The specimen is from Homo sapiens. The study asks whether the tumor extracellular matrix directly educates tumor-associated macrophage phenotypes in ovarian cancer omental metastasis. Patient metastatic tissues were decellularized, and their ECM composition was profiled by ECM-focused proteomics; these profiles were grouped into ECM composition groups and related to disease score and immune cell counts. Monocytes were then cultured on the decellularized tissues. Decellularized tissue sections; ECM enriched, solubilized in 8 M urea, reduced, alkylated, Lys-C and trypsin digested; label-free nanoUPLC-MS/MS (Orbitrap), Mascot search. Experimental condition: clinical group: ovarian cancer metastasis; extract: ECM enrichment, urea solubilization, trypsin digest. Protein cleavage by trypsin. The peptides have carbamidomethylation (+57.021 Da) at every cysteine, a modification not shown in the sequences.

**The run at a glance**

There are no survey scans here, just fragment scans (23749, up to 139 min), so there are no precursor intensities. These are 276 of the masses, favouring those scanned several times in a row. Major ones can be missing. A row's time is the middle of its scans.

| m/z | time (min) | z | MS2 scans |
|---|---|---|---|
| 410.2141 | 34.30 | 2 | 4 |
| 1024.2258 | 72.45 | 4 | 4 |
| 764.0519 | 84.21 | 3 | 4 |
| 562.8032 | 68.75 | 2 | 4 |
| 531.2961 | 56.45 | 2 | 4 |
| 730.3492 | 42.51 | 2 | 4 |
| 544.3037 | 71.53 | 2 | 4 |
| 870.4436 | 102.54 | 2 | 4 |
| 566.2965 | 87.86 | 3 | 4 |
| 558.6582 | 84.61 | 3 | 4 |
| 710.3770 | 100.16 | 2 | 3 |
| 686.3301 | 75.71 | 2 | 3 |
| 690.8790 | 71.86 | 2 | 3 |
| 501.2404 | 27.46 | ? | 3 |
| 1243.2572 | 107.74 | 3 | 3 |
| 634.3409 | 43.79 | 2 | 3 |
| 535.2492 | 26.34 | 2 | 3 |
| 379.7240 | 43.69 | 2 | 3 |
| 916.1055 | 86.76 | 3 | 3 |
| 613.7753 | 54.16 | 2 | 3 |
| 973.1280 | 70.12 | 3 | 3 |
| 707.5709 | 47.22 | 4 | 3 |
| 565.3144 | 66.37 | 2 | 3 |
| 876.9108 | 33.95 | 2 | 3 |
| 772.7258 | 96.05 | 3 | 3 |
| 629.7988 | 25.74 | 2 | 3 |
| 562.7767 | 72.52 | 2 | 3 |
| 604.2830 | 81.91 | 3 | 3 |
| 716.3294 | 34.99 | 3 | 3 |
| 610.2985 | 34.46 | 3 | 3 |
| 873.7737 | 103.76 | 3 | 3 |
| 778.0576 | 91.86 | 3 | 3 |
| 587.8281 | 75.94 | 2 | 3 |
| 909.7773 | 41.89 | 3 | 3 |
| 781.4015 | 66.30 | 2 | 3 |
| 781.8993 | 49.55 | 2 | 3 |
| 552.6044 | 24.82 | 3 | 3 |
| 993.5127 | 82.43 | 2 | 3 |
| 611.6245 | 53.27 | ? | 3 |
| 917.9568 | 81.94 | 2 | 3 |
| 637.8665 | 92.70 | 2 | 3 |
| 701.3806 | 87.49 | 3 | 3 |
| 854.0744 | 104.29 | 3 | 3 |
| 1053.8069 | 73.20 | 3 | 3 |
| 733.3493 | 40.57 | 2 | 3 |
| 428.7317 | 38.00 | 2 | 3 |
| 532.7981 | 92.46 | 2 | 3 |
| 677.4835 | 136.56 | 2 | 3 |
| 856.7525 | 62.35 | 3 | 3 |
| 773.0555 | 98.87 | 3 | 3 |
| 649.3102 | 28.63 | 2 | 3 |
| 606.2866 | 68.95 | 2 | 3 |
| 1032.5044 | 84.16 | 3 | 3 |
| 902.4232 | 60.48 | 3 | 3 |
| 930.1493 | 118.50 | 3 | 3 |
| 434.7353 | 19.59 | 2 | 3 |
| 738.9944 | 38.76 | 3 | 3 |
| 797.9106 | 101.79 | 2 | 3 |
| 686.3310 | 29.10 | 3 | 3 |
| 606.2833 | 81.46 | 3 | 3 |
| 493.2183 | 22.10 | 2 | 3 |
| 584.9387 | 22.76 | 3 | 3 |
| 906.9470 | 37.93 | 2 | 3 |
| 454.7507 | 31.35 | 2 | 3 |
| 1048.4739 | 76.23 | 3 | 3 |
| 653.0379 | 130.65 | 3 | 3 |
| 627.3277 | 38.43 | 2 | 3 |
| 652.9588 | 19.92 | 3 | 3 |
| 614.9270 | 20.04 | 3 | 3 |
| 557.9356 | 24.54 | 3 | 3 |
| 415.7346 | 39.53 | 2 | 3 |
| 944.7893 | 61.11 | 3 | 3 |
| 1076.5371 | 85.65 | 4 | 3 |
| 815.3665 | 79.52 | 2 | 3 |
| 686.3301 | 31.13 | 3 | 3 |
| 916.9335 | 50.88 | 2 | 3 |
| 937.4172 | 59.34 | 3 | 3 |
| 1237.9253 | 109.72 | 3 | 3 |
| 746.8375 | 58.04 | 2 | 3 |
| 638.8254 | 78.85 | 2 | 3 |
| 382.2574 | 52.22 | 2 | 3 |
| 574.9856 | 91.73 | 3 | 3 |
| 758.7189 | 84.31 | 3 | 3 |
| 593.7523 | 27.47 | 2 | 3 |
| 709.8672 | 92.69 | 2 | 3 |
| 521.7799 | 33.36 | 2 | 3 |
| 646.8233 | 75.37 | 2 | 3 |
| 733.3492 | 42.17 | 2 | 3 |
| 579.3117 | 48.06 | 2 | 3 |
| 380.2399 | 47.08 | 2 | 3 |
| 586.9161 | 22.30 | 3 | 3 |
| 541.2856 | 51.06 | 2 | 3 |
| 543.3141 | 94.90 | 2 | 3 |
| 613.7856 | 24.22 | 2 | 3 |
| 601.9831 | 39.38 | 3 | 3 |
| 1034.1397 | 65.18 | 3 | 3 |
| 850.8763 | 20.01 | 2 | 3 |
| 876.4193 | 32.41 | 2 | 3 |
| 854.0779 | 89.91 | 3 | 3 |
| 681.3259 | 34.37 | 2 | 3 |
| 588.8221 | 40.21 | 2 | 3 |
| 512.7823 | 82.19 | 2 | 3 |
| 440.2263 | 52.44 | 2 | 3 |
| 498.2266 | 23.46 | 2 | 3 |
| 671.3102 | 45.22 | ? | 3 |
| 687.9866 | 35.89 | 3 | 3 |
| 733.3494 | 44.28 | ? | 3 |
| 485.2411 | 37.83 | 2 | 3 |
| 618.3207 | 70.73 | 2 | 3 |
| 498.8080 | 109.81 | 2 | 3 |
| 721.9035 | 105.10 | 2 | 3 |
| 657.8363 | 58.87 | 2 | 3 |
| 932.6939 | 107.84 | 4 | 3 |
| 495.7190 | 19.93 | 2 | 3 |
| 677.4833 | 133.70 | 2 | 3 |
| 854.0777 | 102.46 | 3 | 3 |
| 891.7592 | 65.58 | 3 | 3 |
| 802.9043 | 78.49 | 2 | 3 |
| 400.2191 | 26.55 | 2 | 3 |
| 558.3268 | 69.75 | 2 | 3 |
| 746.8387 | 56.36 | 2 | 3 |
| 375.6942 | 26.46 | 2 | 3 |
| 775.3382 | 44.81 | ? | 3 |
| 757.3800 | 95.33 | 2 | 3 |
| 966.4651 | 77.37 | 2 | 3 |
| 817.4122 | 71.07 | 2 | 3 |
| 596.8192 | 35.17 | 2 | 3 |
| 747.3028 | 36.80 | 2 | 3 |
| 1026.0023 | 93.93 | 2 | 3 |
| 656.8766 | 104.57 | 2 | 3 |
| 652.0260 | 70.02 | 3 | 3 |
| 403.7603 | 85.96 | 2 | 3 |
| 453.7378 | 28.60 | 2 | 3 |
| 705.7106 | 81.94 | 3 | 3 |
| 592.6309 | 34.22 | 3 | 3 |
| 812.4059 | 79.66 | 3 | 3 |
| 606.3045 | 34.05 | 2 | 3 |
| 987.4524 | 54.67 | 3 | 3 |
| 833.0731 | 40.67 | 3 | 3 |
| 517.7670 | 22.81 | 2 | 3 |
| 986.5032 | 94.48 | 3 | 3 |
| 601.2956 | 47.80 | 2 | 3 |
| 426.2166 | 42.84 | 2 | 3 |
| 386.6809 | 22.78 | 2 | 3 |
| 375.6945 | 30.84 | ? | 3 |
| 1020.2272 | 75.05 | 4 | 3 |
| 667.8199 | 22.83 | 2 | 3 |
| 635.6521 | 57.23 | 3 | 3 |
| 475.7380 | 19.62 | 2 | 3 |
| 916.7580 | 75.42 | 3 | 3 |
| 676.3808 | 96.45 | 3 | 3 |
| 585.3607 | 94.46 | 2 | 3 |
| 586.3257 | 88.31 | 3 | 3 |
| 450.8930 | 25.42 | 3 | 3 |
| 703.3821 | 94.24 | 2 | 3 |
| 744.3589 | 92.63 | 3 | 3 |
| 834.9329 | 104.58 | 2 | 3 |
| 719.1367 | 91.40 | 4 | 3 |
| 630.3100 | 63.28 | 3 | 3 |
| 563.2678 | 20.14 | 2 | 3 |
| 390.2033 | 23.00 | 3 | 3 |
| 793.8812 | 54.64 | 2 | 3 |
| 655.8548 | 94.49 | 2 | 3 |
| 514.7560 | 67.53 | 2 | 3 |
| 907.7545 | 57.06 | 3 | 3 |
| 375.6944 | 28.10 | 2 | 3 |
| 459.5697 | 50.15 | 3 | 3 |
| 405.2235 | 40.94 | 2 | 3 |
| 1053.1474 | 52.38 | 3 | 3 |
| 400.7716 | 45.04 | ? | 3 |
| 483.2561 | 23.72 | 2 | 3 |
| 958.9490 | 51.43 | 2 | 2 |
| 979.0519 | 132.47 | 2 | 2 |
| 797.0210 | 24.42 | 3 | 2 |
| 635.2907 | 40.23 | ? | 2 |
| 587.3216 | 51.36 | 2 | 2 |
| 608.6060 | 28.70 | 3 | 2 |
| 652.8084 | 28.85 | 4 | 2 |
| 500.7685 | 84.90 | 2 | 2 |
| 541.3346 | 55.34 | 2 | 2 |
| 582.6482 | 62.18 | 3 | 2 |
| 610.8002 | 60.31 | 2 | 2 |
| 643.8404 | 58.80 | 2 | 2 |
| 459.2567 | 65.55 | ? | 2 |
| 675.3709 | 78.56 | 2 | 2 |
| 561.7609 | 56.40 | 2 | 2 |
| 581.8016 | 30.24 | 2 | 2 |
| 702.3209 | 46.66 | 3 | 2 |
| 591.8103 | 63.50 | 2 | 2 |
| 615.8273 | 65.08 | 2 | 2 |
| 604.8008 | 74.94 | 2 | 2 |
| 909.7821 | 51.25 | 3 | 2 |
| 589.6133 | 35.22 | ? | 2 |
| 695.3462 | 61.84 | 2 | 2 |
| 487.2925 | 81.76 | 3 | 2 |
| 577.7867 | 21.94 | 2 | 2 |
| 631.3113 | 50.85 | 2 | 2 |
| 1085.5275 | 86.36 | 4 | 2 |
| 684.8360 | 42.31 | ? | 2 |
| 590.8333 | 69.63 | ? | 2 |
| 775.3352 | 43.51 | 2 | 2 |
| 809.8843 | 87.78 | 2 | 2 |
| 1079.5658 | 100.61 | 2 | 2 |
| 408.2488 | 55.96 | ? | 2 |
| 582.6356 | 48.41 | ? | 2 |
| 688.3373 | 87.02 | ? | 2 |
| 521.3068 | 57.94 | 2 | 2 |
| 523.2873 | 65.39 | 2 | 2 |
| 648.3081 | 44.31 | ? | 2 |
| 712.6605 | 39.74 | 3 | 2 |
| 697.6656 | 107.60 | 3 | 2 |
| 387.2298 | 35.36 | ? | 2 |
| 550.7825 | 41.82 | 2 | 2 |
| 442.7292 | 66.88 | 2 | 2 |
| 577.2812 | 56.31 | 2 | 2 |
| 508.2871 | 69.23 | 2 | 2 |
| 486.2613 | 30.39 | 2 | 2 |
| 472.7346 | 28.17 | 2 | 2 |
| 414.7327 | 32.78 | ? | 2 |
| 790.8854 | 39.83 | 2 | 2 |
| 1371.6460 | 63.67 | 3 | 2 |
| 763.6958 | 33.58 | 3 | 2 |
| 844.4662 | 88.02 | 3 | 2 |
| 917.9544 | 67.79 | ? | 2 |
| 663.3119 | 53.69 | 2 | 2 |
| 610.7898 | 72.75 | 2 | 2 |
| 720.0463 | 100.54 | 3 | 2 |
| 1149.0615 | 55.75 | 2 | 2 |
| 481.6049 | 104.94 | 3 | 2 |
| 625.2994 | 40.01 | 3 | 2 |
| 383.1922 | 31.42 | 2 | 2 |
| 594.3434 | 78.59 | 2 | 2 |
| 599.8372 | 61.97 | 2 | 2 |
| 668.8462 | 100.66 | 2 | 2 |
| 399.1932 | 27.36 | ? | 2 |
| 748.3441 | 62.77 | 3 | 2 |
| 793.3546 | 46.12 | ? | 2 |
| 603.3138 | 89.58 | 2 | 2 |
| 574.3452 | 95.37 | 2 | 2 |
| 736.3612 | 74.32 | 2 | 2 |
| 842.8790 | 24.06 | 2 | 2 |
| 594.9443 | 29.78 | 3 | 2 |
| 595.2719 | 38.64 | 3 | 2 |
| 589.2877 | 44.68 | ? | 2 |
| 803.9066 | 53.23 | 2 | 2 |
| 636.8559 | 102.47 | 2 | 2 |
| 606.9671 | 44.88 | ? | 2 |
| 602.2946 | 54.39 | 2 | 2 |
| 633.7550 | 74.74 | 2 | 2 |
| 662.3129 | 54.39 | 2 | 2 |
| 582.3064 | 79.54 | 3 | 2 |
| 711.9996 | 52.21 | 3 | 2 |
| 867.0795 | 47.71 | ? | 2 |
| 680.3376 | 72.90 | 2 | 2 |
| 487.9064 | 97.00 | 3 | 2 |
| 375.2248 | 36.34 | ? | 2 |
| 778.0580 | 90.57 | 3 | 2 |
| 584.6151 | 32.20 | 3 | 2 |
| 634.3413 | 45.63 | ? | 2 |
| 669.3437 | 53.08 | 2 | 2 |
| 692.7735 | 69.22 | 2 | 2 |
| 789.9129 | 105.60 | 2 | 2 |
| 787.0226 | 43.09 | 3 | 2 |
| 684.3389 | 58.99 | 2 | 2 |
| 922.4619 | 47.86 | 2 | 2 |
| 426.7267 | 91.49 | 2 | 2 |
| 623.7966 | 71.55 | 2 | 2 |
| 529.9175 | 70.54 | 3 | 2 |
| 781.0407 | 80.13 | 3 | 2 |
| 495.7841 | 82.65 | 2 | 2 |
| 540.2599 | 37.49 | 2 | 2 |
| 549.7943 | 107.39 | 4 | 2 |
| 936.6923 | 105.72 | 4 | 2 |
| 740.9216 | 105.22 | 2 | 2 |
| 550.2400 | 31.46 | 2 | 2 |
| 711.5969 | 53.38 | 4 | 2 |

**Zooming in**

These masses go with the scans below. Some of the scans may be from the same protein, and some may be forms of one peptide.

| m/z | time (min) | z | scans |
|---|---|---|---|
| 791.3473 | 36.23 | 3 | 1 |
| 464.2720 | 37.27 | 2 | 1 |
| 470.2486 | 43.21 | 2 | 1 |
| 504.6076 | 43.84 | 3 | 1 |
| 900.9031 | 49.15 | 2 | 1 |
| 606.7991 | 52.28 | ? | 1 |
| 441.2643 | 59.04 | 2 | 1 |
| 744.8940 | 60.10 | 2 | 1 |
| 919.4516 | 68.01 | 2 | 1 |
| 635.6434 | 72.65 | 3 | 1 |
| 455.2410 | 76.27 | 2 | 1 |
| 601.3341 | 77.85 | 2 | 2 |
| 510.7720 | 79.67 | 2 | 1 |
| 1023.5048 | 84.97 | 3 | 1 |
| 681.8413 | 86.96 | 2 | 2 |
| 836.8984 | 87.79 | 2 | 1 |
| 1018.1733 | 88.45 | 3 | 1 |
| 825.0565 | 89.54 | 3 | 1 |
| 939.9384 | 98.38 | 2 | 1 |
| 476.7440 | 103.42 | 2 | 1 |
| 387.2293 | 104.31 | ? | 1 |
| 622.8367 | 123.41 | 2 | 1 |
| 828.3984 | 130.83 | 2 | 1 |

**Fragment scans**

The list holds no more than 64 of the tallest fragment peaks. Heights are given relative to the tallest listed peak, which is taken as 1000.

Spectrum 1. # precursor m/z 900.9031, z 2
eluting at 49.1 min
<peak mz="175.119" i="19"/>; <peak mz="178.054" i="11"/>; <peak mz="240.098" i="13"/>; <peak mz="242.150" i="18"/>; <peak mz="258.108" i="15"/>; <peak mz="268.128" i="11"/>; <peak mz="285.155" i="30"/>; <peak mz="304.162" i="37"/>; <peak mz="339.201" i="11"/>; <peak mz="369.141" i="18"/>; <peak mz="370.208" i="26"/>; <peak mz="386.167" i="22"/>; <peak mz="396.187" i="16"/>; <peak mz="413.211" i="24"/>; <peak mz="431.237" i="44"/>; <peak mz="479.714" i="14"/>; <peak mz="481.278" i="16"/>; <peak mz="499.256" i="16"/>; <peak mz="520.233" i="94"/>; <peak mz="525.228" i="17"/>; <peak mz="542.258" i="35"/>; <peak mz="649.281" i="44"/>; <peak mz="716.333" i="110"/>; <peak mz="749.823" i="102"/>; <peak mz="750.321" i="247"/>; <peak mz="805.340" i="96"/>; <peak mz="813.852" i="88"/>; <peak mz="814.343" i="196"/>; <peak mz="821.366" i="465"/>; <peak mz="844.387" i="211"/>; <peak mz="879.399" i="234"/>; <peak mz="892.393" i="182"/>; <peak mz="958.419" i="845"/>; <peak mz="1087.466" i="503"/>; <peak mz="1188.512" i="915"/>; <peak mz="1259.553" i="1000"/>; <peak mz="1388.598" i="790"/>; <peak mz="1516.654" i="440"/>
Peak identities: y1 +R = 175.119, y2 +E = 304.162, y4 +SE = 520.233, y5 +E = 649.281, y6 +T = 750.321, y7 +A = 821.366, y8 +H = 958.419, y8²⁺ = 479.714, y9 +E = 1087.466, y10 +T = 1188.512, y11 +A = 1259.553, y12 +E = 1388.598, y13 +Q = 1516.654, b2 +[Carbamyl]-LQ = 285.155, b3 +Q = 413.211, b4 +E = 542.258, b14²⁺ = 813.852, y13-H2O²⁺ = 749.823, y14-NH3²⁺ = 814.343, b2-NH3 = 268.128, b3-NH3 = 396.187, b4-NH3 = 525.228, b14-NH3²⁺ = 805.340, precursor-NH3²⁺ = 892.393, int(QE-H2O) = 240.098, int(QE) = 258.108, int(QQE) = 386.167
Peptide call: [Carbamyl]-LQQEATEHATESEER
Chance of being right: 60%

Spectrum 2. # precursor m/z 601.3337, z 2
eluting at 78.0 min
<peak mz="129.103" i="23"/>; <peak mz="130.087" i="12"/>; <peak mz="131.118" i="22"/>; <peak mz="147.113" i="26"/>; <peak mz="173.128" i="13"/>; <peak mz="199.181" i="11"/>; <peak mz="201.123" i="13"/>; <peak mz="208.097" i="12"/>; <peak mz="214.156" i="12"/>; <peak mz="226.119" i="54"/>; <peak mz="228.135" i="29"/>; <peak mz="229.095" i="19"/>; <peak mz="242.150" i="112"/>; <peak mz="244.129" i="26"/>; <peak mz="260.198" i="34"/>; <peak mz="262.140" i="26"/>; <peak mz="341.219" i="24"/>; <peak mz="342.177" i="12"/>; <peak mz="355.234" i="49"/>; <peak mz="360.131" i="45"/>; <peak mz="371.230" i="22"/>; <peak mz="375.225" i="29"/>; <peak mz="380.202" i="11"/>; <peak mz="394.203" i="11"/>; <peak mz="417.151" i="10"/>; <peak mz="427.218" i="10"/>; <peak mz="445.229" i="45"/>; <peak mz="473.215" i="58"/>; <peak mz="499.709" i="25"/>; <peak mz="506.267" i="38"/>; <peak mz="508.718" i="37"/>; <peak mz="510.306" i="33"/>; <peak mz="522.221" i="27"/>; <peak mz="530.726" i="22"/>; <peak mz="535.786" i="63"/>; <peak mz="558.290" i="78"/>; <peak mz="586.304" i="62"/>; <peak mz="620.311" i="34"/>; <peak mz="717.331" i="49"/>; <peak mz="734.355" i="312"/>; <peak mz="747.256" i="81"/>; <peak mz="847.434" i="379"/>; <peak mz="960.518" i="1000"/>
Peak identities: y1 +K = 147.113, y2 +D = 262.140, y3 +L = 375.225, y4 +M = 506.267, y5 +N = 620.311, y6 +N = 734.355, y7 +I = 847.434, y8 +L = 960.518, b2 +IQ = 242.150, b3 +L = 355.234, y1-H2O = 129.103, y1-NH3 = 130.087, y2-H2O = 244.129, y6-NH3 = 717.331, y9-H2O²⁺ = 535.786, a2 = 214.156, int(IN) = 228.135, int(NN) = 229.095, int(LIN) = 341.219, int(INN) = 342.177, int(NNM) = 360.131, int(INNM) = 473.215
Peptide call: IQLINNMLDK
Chance of being right: 99%

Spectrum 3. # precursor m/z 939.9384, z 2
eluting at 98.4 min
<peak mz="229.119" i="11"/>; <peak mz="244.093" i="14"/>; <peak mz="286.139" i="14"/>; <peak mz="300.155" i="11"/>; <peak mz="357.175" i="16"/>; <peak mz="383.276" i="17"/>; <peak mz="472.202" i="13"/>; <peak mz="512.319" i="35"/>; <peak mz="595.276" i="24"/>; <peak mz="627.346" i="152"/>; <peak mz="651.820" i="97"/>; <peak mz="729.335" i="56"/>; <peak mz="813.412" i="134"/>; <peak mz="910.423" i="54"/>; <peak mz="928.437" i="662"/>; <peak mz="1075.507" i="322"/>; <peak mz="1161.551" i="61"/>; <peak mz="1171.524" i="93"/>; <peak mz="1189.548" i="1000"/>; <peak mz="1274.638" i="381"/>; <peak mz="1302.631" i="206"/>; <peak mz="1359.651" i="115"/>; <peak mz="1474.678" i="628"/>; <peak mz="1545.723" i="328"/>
Peak identities: b3 +RLL = 383.276, b4 +E = 512.319, b5 +D = 627.346, b7 +GE = 813.412, b8 +D = 928.437, b9 +F = 1075.507, b10 +N = 1189.548, b10²⁺ = 595.276, b11 +L = 1302.631, b11²⁺ = 651.820, b12 +G = 1359.651, b13 +D = 1474.678, b14 +A = 1545.723, b8-H2O = 910.423, b13-NH3²⁺ = 729.335, a10 = 1161.551, a11 = 1274.638, int(LD) = 229.119, int(GDA) = 244.093, int(LGD) = 286.139, int(DAL) = 300.155, int(LGDA) = 357.175
Peptide call: RLLEDGEDFNLGDALDS
Chance of being right: 99%

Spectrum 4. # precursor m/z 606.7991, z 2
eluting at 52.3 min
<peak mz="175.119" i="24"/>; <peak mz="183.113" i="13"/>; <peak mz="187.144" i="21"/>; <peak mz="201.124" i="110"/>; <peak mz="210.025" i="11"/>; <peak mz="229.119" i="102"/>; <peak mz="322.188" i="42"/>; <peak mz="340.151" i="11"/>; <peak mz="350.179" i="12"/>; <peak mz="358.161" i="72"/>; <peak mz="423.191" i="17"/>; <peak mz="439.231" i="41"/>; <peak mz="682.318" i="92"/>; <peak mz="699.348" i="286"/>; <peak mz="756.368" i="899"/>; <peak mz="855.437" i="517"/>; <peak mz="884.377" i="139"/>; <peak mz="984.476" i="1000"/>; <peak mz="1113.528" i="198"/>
Peak identities: y1 +R = 175.119, y3 +TY = 439.231, y5 +PY = 699.348, y5²⁺ = 350.179, y6 +G = 756.368, y7 +V = 855.437, y8 +E = 984.476, y9 +E = 1113.528, b2 +VE = 229.119, b3 +E = 358.161, y5-NH3 = 682.318, b3-H2O = 340.151, a2 = 201.124
Peptide call: VEEVGPYTYR
Chance of being right: 99%

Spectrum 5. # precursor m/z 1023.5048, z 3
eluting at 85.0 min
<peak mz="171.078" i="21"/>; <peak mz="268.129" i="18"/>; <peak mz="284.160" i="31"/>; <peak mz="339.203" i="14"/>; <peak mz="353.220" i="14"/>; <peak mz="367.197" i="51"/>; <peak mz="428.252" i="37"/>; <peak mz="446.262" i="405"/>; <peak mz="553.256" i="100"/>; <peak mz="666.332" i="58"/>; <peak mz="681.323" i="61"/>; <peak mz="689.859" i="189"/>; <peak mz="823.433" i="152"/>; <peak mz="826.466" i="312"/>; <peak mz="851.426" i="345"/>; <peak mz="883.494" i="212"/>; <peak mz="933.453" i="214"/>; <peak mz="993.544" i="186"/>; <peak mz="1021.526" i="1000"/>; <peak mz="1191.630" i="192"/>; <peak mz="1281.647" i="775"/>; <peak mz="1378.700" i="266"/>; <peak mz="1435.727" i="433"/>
Peak identities: y8 = 826.466, y9 +G = 883.494, y13 = 1281.647, y14 +P = 1378.700, y14²⁺ = 689.859, y15 +G = 1435.727, b3 +GIP[Oxidation] = 284.160, b9 = 851.426, b11 +GL = 1021.526, a9 = 823.433, int(P[Oxidation]G) = 171.078, int(P[Oxidation]GP) = 268.129, int(P[Oxidation]GPV) = 367.197
Peptide call: GIP[Oxidation]GPVGEQGLP[Oxidation]GAAGQDGPP[Oxidation]GPMGP[Oxidation]P[Oxidation]GLP[Oxidation]GLK
Chance of being right: 35%

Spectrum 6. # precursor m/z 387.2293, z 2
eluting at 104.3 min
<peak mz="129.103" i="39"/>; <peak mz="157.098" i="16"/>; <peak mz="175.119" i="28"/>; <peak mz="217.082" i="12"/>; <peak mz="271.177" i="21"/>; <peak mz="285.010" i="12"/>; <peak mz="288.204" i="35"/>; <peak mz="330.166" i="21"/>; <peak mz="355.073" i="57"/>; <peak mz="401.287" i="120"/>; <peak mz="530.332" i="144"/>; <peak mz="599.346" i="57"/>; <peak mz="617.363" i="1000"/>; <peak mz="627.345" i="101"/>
Peak identities: y1 +R = 175.119, y2 +L = 288.204, y3 +L = 401.287, y4 +E = 530.332, y5 +S = 617.363, b2 +GV = 157.098, b6 = 599.346, y2-NH3 = 271.177, a2 = 129.103, int(SE) = 217.082, int(SEL) = 330.166
Peptide call: GVSELLR
Chance of being right: 99%

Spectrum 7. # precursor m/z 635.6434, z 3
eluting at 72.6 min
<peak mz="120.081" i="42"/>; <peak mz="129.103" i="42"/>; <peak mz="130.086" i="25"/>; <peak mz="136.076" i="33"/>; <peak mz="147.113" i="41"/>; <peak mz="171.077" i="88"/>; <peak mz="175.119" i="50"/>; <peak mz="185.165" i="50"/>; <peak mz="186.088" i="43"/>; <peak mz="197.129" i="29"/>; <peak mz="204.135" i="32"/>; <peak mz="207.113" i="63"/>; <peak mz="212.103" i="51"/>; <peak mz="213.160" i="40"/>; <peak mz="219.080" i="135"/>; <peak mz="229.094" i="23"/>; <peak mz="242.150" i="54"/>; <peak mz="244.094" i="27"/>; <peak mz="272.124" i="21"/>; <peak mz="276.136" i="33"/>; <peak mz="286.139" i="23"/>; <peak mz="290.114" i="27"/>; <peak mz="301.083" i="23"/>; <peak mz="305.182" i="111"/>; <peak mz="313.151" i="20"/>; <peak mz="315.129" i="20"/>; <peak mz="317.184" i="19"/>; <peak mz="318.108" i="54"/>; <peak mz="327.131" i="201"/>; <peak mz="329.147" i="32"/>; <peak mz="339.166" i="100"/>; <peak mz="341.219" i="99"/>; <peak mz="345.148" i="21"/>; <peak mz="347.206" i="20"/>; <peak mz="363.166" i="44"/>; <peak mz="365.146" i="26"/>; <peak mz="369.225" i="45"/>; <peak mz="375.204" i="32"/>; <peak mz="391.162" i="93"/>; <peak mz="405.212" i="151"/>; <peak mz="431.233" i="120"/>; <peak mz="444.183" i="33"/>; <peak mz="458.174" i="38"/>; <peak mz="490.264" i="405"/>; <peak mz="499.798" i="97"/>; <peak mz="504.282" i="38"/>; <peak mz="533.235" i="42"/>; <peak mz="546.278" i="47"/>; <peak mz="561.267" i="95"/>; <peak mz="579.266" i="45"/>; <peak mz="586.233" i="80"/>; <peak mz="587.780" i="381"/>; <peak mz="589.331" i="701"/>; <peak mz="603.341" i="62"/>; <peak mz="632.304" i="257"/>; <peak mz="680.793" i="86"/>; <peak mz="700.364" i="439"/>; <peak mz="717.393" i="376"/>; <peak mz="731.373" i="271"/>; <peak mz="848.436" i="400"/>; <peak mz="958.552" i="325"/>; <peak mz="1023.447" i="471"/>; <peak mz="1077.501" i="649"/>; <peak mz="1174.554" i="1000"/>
Peak identities: y1 +K = 147.113, y2 +G = 204.135, y3 +T = 305.182, y5 +GQ = 490.264, y6 +V = 589.331, y7 +Q = 717.393, y8 +M = 848.436, y10 +ND = 1077.501, y11 +P = 1174.554, y11²⁺ = 587.780, b3 +AAV = 242.150, b7 = 632.304, b8 +V = 731.373, y1-H2O = 129.103, y1-NH3 = 130.086, y7-NH3 = 700.364, y11-NH3²⁺ = 579.266, b4-H2O = 339.166, int(GQ) = 186.088, int(VP) = 197.129, int(PN) = 212.103, int(DAG) = 244.094, int(AGF) = 276.136, int(AVD) = 286.139, int(PND) = 327.131, int(AGFV) = 375.204, int(DAGF) = 391.162, int(PNDM) = 458.174, int(PNDMQ) = 586.233, imm. F = 120.081
Peptide call: AAVDAGFVPNDMQVGQTGK
Chance of being right: 99%

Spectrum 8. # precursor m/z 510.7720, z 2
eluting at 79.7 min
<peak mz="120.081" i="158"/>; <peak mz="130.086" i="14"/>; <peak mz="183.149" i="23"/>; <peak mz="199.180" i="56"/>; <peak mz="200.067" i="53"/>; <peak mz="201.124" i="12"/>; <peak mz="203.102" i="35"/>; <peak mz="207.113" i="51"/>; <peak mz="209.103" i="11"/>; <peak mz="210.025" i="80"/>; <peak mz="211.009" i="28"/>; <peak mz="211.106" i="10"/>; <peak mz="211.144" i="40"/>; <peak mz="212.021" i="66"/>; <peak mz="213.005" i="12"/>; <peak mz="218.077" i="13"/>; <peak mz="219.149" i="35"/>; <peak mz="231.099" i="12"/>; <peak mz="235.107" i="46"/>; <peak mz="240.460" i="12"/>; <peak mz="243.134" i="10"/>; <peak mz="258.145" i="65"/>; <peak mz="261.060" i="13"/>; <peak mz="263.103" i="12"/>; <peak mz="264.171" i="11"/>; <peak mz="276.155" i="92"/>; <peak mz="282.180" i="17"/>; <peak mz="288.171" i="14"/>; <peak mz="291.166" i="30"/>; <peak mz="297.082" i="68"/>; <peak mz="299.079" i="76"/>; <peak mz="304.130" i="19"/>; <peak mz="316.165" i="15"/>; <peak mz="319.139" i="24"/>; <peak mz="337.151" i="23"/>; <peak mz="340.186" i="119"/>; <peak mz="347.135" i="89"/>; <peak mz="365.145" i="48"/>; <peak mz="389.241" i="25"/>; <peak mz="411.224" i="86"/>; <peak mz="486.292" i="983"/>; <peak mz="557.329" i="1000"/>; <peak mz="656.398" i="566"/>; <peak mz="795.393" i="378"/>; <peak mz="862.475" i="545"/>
Peak identities: y2 +EK = 276.155, y3 +L = 389.241, y4 +P = 486.292, y5 +A = 557.329, y6 +V = 656.398, b2 +[Carbamyl]-SS = 218.077, b3 +F = 365.145, y1-NH3 = 130.086, y2-H2O = 258.145, b2-H2O = 200.067, b3-H2O = 347.135, a3 = 337.151, int(PL-CO) = 183.149, int(SF-CO) = 207.113, int(PL) = 211.144, int(SF) = 235.107, int(LE) = 243.134, int(APL) = 282.180, int(PLE) = 340.186, int(APLE) = 411.224, imm. F = 120.081
Peptide call: [Carbamyl]-SSFVAPLEK
Chance of being right: 90%

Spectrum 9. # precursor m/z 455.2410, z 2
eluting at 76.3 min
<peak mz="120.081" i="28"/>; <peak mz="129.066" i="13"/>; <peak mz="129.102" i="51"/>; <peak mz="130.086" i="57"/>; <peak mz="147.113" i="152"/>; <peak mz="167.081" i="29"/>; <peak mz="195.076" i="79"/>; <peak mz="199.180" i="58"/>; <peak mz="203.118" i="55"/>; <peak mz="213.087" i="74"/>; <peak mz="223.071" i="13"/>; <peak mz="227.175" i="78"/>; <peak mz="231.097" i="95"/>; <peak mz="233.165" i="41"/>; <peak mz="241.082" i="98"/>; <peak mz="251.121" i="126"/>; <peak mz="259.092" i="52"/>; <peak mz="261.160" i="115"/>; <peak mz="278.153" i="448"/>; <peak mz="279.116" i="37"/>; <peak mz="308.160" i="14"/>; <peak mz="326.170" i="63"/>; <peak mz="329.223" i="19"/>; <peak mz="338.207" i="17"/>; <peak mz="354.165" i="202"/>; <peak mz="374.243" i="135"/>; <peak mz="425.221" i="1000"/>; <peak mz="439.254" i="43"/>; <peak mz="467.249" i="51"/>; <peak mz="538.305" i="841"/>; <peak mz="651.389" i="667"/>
Peak identities: y1 +K = 147.113, y2 +M = 278.153, y3 +F = 425.221, y4 +L = 538.305, y5 +L = 651.389, b2 +EE = 259.092, y1-H2O = 129.102, y1-NH3 = 130.086, b2-H2O = 241.082, b3-H2O = 354.165, b4-H2O = 467.249, a2 = 231.097, int(LL-CO) = 199.180, int(LL) = 227.175, int(LF-CO) = 233.165, int(FM-CO) = 251.121, int(LF) = 261.160, int(FM) = 279.116, int(LLF) = 374.243, imm. F = 120.081
Peptide call: EELLFMK
Chance of being right: 99%

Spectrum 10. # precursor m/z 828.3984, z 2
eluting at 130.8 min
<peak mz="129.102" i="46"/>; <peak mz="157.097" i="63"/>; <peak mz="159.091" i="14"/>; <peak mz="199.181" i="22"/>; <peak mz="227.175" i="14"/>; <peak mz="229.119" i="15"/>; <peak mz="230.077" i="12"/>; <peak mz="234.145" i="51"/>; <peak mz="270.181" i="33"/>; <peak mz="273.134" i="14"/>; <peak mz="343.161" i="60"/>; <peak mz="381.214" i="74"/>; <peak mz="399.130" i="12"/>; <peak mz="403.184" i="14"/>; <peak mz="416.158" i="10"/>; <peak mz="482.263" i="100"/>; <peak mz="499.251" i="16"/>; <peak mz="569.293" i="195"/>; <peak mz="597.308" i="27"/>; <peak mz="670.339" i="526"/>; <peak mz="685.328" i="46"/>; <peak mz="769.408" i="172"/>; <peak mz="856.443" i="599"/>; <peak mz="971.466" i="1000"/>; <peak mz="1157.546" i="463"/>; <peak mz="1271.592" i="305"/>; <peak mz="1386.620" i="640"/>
Peak identities: y2 +SK = 234.145, y3 +F = 381.214, y4 +T = 482.263, y5 +S = 569.293, y6 +T = 670.339, y7 +V = 769.408, y8 +S = 856.443, y9 +D = 971.466, y10 +W = 1157.546, y11 +N = 1271.592, y12 +D = 1386.620, b1 +[Carbamyl]-L = 157.097, b2 +L = 270.181, b4 +DN = 499.251, b5 +W = 685.328, a1 = 129.102, int(LD) = 229.119, int(DN) = 230.077, int(LDN) = 343.161, int(DSVT) = 403.184, int(DNW) = 416.158, imm. W = 159.091
Peptide call: [Carbamyl]-LLDNWDSVTSTFSK
Chance of being right: 75%

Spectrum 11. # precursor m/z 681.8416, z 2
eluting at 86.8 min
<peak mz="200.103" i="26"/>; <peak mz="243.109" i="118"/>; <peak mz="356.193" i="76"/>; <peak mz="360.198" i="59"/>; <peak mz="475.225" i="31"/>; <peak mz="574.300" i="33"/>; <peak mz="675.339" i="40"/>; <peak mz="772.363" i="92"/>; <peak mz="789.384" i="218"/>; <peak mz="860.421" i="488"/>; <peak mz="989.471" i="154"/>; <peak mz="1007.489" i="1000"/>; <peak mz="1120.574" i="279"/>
Peak identities: y3 +NAR = 360.198, y4 +D = 475.225, y6 +TV = 675.339, y8 +AN = 860.421, y9 +F = 1007.489, y10 +I = 1120.574, b2 +[Carbamyl]-AQ = 243.109, b3 +I = 356.193, b5 +FA = 574.300, b7 +NT = 789.384, y9-H2O = 989.471, b7-NH3 = 772.363
Peptide call: [Carbamyl]-AQIFANTVDNAR
Chance of being right: 85%

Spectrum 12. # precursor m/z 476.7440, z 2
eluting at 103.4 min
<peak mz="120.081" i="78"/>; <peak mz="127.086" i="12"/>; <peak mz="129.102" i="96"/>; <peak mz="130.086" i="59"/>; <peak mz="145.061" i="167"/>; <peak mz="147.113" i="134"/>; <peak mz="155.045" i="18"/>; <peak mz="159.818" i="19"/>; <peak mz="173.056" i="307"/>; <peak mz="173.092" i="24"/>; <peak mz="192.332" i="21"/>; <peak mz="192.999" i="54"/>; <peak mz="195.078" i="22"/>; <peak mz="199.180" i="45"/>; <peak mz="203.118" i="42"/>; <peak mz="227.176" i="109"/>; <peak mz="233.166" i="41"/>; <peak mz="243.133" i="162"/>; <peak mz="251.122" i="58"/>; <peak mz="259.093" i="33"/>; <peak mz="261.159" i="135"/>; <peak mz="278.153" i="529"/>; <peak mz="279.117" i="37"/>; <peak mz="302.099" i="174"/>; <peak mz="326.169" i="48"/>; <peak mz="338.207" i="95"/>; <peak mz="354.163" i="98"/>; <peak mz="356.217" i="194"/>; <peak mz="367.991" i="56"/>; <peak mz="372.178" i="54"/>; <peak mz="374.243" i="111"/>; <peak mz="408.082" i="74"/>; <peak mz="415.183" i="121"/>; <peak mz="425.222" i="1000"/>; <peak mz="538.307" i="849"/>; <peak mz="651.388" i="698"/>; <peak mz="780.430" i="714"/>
Against scan 9, the neutral mass is about 43.01 Da heavier. The peaks in common include that scan's y1, y2, y3, y4 and y5. Shifted by that mass: that scan's b2 to 302.099.
Peak identities: y1 +K = 147.113, y2 +M = 278.153, y3 +F = 425.222, y4 +L = 538.307, y5 +L = 651.388, y6 +E = 780.430, b1 +[Carbamyl]-E = 173.056, b2 +E = 302.099, b3 +L = 415.183, y1-H2O = 129.102, y1-NH3 = 130.086, a1 = 145.061, int(LL-CO) = 199.180, int(LL) = 227.176, int(LF-CO) = 233.166, int(EL) = 243.133, int(FM-CO) = 251.122, int(LF) = 261.159, int(FM) = 279.117, int(ELL-H2O) = 338.207, int(ELL) = 356.217, int(LLF) = 374.243, imm. F = 120.081
Peptide call: [Carbamyl]-EELLFMK
Chance of being right: 90%

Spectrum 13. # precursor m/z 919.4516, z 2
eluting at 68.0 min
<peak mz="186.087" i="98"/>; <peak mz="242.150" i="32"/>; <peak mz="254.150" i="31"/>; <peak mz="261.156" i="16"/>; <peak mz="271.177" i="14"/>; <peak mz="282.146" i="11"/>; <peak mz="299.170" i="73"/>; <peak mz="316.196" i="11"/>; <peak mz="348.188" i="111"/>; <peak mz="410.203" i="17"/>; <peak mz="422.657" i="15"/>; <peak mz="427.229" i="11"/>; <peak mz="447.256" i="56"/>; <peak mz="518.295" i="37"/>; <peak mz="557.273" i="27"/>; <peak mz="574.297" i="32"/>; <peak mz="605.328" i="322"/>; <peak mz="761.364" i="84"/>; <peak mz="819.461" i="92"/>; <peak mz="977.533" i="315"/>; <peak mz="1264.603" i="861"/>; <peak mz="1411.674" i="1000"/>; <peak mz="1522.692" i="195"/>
Peak identities: y2 +NK = 261.156, y3 +S = 348.188, y4 +V = 447.256, y5 +A = 518.295, y6 +S = 605.328, y8 +TI = 819.461, y10 +GT = 977.533, y13 +GDN[Deamidated] = 1264.603, y14 +F = 1411.674, b2 +AN = 186.087, b3 +I = 299.170, b4 +Q = 427.229, b5 +F = 574.297, y15-NH3 = 1522.692, y15-H2O²⁺ = 761.364, b3-NH3 = 282.146, b4-NH3 = 410.203, b5-NH3 = 557.273, a3 = 271.177, int(IQ) = 242.150
Peptide call: ANIQFGDN[Deamidated]GTTISAVSNK
Chance of being right: 90%

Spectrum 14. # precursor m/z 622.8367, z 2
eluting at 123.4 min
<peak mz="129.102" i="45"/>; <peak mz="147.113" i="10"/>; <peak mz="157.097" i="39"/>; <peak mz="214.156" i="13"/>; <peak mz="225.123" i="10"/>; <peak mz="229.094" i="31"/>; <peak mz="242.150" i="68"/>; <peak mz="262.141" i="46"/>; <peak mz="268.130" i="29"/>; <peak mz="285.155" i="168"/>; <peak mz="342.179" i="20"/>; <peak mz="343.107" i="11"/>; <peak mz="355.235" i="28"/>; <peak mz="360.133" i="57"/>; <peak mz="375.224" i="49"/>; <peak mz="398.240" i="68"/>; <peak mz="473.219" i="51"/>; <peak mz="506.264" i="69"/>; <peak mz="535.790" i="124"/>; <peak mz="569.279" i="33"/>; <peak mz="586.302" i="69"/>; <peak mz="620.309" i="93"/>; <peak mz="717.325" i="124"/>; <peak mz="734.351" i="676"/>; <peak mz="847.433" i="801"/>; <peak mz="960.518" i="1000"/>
Relative to scan 2, this peptide measures about 43.01 Da heavier. Recurring here: scan 2's y1, y2, y3, y4, y5, y6, y7 and y8. Shifted by that mass: scan 2's b2 to 285.155, b3 to 398.240.
Peak identities: y1 +K = 147.113, y2 +D = 262.141, y3 +L = 375.224, y4 +M = 506.264, y5 +N = 620.309, y6 +N = 734.351, y7 +I = 847.433, y8 +L = 960.518, b1 +[Carbamyl]-I = 157.097, b2 +Q = 285.155, b3 +L = 398.240, y6-NH3 = 717.325, y9-H2O²⁺ = 535.790, b2-NH3 = 268.130, a1 = 129.102, int(QL-CO) = 214.156, int(NN) = 229.094, int(QL) = 242.150, int(INN) = 342.179, int(QLI) = 355.235, int(NNM) = 360.133, int(INNM) = 473.219
Peptide call: [Carbamyl]-IQLINNMLDK
Chance of being right: 85%

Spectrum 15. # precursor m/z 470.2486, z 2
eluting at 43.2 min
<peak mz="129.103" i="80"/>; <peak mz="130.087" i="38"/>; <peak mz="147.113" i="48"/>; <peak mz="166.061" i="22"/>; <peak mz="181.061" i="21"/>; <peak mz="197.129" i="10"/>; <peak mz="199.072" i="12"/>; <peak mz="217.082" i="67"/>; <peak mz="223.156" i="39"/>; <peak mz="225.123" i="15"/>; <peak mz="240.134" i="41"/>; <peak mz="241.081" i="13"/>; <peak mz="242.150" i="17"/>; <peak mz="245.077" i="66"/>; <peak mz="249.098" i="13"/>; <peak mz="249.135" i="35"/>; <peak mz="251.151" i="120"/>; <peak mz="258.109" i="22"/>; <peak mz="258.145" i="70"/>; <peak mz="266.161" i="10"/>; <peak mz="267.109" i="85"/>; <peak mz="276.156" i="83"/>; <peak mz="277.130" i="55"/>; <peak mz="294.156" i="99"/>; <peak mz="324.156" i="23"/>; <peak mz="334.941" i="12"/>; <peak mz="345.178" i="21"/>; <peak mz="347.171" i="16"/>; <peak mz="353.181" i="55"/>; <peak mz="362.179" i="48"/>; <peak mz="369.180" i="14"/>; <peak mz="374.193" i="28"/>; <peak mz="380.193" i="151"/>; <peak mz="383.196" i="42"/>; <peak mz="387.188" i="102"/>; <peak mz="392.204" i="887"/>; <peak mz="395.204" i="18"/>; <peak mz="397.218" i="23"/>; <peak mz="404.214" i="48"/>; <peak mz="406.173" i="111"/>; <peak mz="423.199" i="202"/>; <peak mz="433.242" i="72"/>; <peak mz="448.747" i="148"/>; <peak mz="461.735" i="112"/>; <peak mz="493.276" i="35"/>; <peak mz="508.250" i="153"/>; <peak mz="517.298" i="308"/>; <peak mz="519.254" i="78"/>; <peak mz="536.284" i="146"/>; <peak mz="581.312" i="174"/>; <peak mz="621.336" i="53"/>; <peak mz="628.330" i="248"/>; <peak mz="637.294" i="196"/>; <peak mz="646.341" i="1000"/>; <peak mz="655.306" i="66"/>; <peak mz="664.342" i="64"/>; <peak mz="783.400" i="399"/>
Peak identities: y1 +K = 147.113, y2 +E = 276.156, y3 +Q = 404.214, y4 +L = 517.298, y5 +E = 646.341, y6 +H = 783.400, y6²⁺ = 392.204, b2 +[Carbamyl]-LH = 294.156, b3 +E = 423.199, b4 +L = 536.284, b5 +Q = 664.342, y1-NH3 = 130.087, y2-H2O = 258.145, y3-NH3 = 387.188, y5-H2O = 628.330, y6-H2O²⁺ = 383.196, a1 = 129.103, a2 = 266.161, a3 = 395.204, precursor-NH3²⁺ = 461.735, int(LQ) = 242.150, int(HE-H2O) = 249.098, int(QE) = 258.109, int(HE) = 267.109, int(HEL) = 380.193, int(HELQ) = 508.250
Peptide call: [Carbamyl]-LHELQEK
Chance of being right: 90%

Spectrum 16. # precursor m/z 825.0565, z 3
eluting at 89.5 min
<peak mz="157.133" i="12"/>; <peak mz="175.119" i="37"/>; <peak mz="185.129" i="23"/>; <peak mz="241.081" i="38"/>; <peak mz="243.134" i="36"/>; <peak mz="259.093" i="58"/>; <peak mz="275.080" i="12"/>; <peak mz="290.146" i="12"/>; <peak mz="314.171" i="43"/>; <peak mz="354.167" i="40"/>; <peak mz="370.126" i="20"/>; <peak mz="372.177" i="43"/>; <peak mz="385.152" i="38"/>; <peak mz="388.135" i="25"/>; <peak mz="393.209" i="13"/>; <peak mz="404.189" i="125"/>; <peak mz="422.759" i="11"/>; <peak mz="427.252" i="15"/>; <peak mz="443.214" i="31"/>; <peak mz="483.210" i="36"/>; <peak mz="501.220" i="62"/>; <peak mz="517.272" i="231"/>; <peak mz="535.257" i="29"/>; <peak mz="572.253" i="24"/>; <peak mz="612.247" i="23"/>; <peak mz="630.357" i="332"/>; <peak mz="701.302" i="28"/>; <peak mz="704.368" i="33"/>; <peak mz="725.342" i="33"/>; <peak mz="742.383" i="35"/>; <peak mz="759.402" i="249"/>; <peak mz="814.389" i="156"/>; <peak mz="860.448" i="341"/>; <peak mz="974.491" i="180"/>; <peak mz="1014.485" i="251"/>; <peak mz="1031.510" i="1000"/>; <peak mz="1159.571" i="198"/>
Peak identities: y1 +R = 175.119, y2 +D = 290.146, y3 +N = 404.189, y4 +I = 517.272, y5 +L = 630.357, y6 +E = 759.402, y7 +T = 860.448, y8 +N = 974.491, y9 +G = 1031.510, y10 +Q = 1159.571, b2 +IA = 185.129, b3 +Q[Deamidated] = 314.171, b4 +L = 427.252, b7 +EEE = 814.389, y9-NH3 = 1014.485, a2 = 157.133, int(EE-H2O) = 241.081, int(Q[Deamidated]L) = 243.134, int(EE) = 259.093, int(Q[Deamidated]LE-H2O) = 354.167, int(EEE-H2O) = 370.126, int(Q[Deamidated]LE) = 372.177, int(EEE) = 388.135, int(AQ[Deamidated]LE) = 443.214, int(Q[Deamidated]LEE) = 501.220
Peptide call: IAQ[Deamidated]LEEELEEEQGNTELINDR
Chance of being right: 99%

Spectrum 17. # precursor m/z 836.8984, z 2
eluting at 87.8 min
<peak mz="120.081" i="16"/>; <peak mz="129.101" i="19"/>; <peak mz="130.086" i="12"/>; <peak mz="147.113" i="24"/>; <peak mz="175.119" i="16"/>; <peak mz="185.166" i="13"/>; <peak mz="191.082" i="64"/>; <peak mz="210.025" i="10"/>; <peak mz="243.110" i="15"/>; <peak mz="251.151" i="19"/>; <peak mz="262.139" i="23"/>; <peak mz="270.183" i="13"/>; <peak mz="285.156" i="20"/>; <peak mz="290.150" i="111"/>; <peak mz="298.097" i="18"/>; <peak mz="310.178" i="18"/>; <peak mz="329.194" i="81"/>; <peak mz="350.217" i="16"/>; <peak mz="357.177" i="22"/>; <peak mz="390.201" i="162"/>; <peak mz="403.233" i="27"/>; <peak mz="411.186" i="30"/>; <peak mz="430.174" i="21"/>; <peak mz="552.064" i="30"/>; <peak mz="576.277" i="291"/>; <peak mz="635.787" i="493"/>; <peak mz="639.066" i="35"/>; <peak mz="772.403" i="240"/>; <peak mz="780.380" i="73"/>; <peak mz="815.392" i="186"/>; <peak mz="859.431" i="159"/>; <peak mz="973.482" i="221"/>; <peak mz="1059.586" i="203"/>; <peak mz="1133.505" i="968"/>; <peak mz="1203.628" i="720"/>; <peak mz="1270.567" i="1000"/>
Peak identities: y1 +K = 147.113, y2 +D = 262.139, y4 +GA = 390.201, y5 +W = 576.277, y7 +PV = 772.403, y8 +S = 859.431, y9 +N = 973.482, y10 +C = 1133.505, y11 +H = 1270.567, y11²⁺ = 635.787, b1 +[Carbamyl]-F = 191.082, b2 +V = 290.150, b3 +I = 403.233, y1-H2O = 129.101, y1-NH3 = 130.086, int(IH) = 251.151, int(HC) = 298.097, int(VIH) = 350.217, int(WGAD) = 430.174, imm. F = 120.081
Peptide call: [Carbamyl]-FVIHCNSPVWGADK
Chance of being right: 85%

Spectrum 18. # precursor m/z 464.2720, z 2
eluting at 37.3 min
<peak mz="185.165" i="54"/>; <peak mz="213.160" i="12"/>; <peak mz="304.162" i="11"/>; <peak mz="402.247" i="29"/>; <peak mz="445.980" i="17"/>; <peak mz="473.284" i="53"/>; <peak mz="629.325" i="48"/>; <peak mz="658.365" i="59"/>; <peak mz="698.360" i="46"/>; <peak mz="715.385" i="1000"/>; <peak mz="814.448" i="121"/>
Peak identities: y4 = 402.247, y5 +A = 473.284, y7 +GQ = 658.365, y8 +G = 715.385, y9 +V = 814.448, b2 +LV = 213.160, y8-NH3 = 698.360, a2 = 185.165
Peptide call: LVGGQAGLGR
Chance of being right: 99%

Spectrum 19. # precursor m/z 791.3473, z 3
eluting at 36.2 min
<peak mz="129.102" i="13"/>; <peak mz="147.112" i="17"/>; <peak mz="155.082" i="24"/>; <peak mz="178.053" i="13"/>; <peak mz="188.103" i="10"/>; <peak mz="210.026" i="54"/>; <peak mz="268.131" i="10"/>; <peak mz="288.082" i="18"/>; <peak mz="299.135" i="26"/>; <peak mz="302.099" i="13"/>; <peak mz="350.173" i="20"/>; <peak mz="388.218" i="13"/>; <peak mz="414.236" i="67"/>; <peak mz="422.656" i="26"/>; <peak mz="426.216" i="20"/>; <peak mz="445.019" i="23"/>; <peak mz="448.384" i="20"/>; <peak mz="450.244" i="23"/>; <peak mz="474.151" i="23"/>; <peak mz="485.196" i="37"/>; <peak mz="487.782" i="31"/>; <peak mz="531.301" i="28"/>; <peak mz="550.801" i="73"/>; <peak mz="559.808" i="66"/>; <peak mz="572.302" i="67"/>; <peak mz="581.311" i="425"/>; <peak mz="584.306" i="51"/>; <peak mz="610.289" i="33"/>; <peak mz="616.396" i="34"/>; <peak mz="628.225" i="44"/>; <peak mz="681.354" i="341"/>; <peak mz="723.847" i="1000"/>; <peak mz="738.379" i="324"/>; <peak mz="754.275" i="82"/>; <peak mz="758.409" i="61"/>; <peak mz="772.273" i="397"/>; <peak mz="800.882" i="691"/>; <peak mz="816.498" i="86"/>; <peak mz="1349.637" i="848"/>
Peak identities: y1 +K = 147.112, y4 +PP[Oxidation]G = 414.236, y6 +P[Oxidation]G = 584.306, y7 +P = 681.354, y8 +G = 738.379, y15 = 1349.637, y16²⁺ +P = 723.847, y18²⁺ +PG = 800.882, b3 +GED = 302.099, b5 +GD = 474.151, b8 +P[Oxidation]GQ = 772.273, y1-H2O = 129.102, y14-NH3²⁺ = 610.289, b8-H2O = 754.275, int(PG) = 155.082, int(GPP[Oxidation]) = 268.131, int(DGD) = 288.082, int(P[Oxidation]GQ) = 299.135
Peptide call: GEDGDP[Oxidation]GQPGPP[Oxidation]GPSGEAGPP[Oxidation]GPP[Oxidation]GK
Chance of being right: 35%

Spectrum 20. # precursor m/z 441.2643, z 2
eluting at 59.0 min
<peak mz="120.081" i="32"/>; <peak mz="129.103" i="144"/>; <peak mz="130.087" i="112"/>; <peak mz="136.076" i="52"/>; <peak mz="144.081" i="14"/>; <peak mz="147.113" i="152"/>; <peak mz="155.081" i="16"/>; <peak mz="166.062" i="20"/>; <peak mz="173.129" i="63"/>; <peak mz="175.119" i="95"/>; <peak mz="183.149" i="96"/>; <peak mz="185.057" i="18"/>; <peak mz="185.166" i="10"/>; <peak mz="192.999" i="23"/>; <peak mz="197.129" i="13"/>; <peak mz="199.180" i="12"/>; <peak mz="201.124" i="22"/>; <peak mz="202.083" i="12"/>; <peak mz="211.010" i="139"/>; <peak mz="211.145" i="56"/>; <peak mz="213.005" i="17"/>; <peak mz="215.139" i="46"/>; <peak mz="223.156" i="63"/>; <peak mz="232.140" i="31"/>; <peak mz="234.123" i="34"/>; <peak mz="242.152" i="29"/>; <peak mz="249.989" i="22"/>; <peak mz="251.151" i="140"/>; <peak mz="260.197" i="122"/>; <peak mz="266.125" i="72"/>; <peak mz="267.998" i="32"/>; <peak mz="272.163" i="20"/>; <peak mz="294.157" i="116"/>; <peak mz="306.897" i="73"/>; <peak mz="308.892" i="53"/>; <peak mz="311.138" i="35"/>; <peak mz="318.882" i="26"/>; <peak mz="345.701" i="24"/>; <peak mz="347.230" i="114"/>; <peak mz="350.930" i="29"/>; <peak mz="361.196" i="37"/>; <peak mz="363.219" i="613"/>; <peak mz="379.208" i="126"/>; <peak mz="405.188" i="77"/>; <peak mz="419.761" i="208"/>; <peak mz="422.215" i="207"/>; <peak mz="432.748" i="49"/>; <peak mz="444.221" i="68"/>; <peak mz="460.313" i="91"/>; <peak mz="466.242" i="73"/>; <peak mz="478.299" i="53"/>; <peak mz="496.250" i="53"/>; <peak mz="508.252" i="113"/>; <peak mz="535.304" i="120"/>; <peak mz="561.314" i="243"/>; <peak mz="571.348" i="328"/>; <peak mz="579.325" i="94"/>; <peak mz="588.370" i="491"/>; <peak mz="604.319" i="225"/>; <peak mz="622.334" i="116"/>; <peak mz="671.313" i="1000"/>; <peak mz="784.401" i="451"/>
Peak identities: y1 +K = 147.113, y2 +L = 260.197, y3 +S = 347.230, y4 +L = 460.313, y5 +Q = 588.370, y6²⁺ +H = 363.219, b2 +[Carbamyl]-LH = 294.157, b3 +Q = 422.215, b4 +L = 535.304, b5 +S = 622.334, y1-NH3 = 130.087, y5-NH3 = 571.348, b3-NH3 = 405.188, b5-H2O = 604.319, a1 = 129.103, precursor-NH3²⁺ = 432.748, int(LS-CO) = 173.129, int(LS) = 201.124, int(QL) = 242.152, int(HQ) = 266.125, int(HQL) = 379.208, int(HQLS) = 466.242
Peptide call: [Carbamyl]-LHQLSLK
Chance of being right: 90%

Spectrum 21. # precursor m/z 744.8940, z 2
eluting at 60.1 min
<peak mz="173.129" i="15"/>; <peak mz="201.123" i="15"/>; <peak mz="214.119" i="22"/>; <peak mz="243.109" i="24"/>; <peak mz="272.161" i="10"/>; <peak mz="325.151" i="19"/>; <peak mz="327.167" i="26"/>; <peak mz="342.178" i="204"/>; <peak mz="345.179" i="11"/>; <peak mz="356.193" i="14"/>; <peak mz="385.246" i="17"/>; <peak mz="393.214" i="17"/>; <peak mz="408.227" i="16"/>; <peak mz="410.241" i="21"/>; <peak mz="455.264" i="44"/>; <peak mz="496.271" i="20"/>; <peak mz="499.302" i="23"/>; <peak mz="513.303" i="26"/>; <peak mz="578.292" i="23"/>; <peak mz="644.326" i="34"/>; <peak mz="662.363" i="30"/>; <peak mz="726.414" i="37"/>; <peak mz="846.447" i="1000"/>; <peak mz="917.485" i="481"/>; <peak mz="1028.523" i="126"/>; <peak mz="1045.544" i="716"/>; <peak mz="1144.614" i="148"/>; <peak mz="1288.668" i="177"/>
Peak identities: y5 = 499.302, y6 +Y = 662.363, y8 +PS = 846.447, y9 +A = 917.485, y10 +Q = 1045.544, y11 +V = 1144.614, y13 +GS = 1288.668, b2 +SL = 201.123, b4 +GS = 345.179, y10-NH3 = 1028.523, b4-H2O = 327.167, a2 = 173.129
Peptide call: SLGSVQAPSYGARPV
Chance of being right: 99%

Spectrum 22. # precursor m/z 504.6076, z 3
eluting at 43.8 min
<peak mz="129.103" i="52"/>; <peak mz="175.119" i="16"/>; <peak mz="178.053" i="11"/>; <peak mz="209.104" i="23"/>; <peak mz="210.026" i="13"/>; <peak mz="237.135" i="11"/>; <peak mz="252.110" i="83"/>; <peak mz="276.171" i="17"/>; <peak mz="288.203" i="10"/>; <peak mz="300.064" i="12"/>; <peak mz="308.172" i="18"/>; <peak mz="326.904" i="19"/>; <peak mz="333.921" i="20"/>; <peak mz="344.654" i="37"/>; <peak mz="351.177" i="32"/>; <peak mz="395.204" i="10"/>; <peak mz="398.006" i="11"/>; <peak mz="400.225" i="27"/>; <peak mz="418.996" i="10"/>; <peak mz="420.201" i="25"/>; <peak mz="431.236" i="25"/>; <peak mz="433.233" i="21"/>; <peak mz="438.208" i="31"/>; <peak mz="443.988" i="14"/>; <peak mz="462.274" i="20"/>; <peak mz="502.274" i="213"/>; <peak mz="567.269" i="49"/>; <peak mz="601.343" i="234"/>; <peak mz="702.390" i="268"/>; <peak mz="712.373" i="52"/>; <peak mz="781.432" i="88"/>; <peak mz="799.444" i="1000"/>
Peak identities: y1 +R = 175.119, y3 +QQ = 431.236, y4 +A = 502.274, y5 +V = 601.343, y6 +T = 702.390, y7 +P = 799.444, y7²⁺ = 400.225, b2 +[Carbamyl]-AH = 252.110, b3 +V = 351.177, b4 +S = 438.208, y7-H2O = 781.432, b4-H2O = 420.201, b5-H2O = 567.269, int(HV) = 237.135, int(FK) = 276.171, int(VSFK) = 462.274
Peptide call: [Carbamyl]-AHVSFKPTVAQQR
Chance of being right: 90%

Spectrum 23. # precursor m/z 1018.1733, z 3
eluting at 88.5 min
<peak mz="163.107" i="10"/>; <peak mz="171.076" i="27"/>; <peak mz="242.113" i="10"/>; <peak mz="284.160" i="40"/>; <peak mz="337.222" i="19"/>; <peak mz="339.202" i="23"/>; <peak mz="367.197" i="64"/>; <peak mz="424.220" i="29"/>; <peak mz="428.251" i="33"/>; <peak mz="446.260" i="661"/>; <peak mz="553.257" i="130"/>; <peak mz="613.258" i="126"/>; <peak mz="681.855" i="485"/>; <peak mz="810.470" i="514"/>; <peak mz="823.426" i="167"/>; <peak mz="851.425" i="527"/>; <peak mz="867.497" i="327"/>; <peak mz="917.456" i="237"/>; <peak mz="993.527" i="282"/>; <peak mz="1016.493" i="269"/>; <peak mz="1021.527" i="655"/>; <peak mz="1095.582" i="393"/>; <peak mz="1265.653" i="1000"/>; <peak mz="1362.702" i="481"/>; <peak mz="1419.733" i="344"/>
Peak identities: y8 = 810.470, y9 +G = 867.497, y11 +PM = 1095.582, y13 +P[Oxidation]G = 1265.653, y14 +P = 1362.702, y14²⁺ = 681.855, y15 +G = 1419.733, y22²⁺ = 1016.493, b3 +GIP[Oxidation] = 284.160, b9 = 851.425, b11 +GL = 1021.527, a9 = 823.426, int(P[Oxidation]G) = 171.076, int(P[Oxidation]GA) = 242.113, int(P[Oxidation]GPV) = 367.197, int(P[Oxidation]GPVG) = 424.220, int(P[Oxidation]GPVGE) = 553.257
Peptide call: GIP[Oxidation]GPVGEQGLP[Oxidation]GAAGQDGPP[Oxidation]GPMGPP[Oxidation]GLP[Oxidation]GLK
Chance of being right: 35%

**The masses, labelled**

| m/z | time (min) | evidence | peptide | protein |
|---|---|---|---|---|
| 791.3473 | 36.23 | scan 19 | GEDGDP[Oxidation]GQPGPP[Oxidation]GPSGEAGPP[Oxidation]GPP[Oxidation]GK (only a guess) | COL11A1, if the peptide is right |
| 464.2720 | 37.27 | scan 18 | LVGGQAGLGR | EMILIN1 |
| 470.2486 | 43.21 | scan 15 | [Carbamyl]-LHELQEK | APOA1 |
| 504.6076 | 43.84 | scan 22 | [Carbamyl]-AHVSFKPTVAQQR | ITIH2 |
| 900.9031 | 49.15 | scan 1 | [Carbamyl]-LQQEATEHATESEER (uncertain) | EMILIN1, if the peptide is right |
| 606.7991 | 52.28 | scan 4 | VEEVGPYTYR | SCARB2 |
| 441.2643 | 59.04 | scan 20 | [Carbamyl]-LHQLSLK | EMILIN1 (or a close relative) |
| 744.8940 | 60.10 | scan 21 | SLGSVQAPSYGARPV | KRT18 (or a close relative) |
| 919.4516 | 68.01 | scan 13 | ANIQFGDN[Deamidated]GTTISAVSNK | SCARB2 |
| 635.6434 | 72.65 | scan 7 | AAVDAGFVPNDMQVGQTGK | ETFA |
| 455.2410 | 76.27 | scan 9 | EELLFMK | KRT18 (or a close relative) |
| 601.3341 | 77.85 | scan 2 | IQLINNMLDK | PGK1 |
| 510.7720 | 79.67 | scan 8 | [Carbamyl]-SSFVAPLEK | SERPINF1 |
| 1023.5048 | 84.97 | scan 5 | GIP[Oxidation]GPVGEQGLP[Oxidation]GAAGQDGPP[Oxidation]GPMGP[Oxidation]P[Oxidation]GLP[Oxidation]GLK (only a guess) | COL11A1, if the peptide is right |
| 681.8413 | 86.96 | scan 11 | [Carbamyl]-AQIFANTVDNAR | KRT18 (or a close relative) |
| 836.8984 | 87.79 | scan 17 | [Carbamyl]-FVIHCNSPVWGADK | MACROH2A1 |
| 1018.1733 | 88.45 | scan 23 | GIP[Oxidation]GPVGEQGLP[Oxidation]GAAGQDGPP[Oxidation]GPMGPP[Oxidation]GLP[Oxidation]GLK (only a guess) | COL11A1, if the peptide is right |
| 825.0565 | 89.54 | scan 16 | IAQ[Deamidated]LEEELEEEQGNTELINDR | MYH9 |
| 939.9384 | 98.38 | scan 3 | RLLEDGEDFNLGDALDS | KRT18 (or a close relative) |
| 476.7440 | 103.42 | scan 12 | [Carbamyl]-EELLFMK | KRT18 (or a close relative) |
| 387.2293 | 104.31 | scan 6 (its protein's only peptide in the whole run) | GVSELLR | KANK3 (rests on one peptide) |
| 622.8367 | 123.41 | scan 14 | [Carbamyl]-IQLINNMLDK | PGK1 |
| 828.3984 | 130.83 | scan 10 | [Carbamyl]-LLDNWDSVTSTFSK (uncertain) | APOA1, if the peptide is right |

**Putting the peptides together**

- Scans 3, 9, 11, 12 and 21: 4 peptides of Keratin, type I cytoskeletal 18 (KRT18, P05783). These scans cover residues 15-29, 138-149, 208-214 and 382-398 of its 430 residues.
- Scans 4 and 13: 2 peptides of Lysosome membrane protein 2 (SCARB2, Q14108). These scans cover residues 83-92 and 98-115 of its 478 residues.
- Scans 18 and 20: 2 peptides of EMILIN-1 (EMILIN1, Q9Y6C2). These scans cover residues 779-788 and 804-810 of its 1016 residues. 1 of the peptides could also come from a close relative. Scan 1 may belong here too.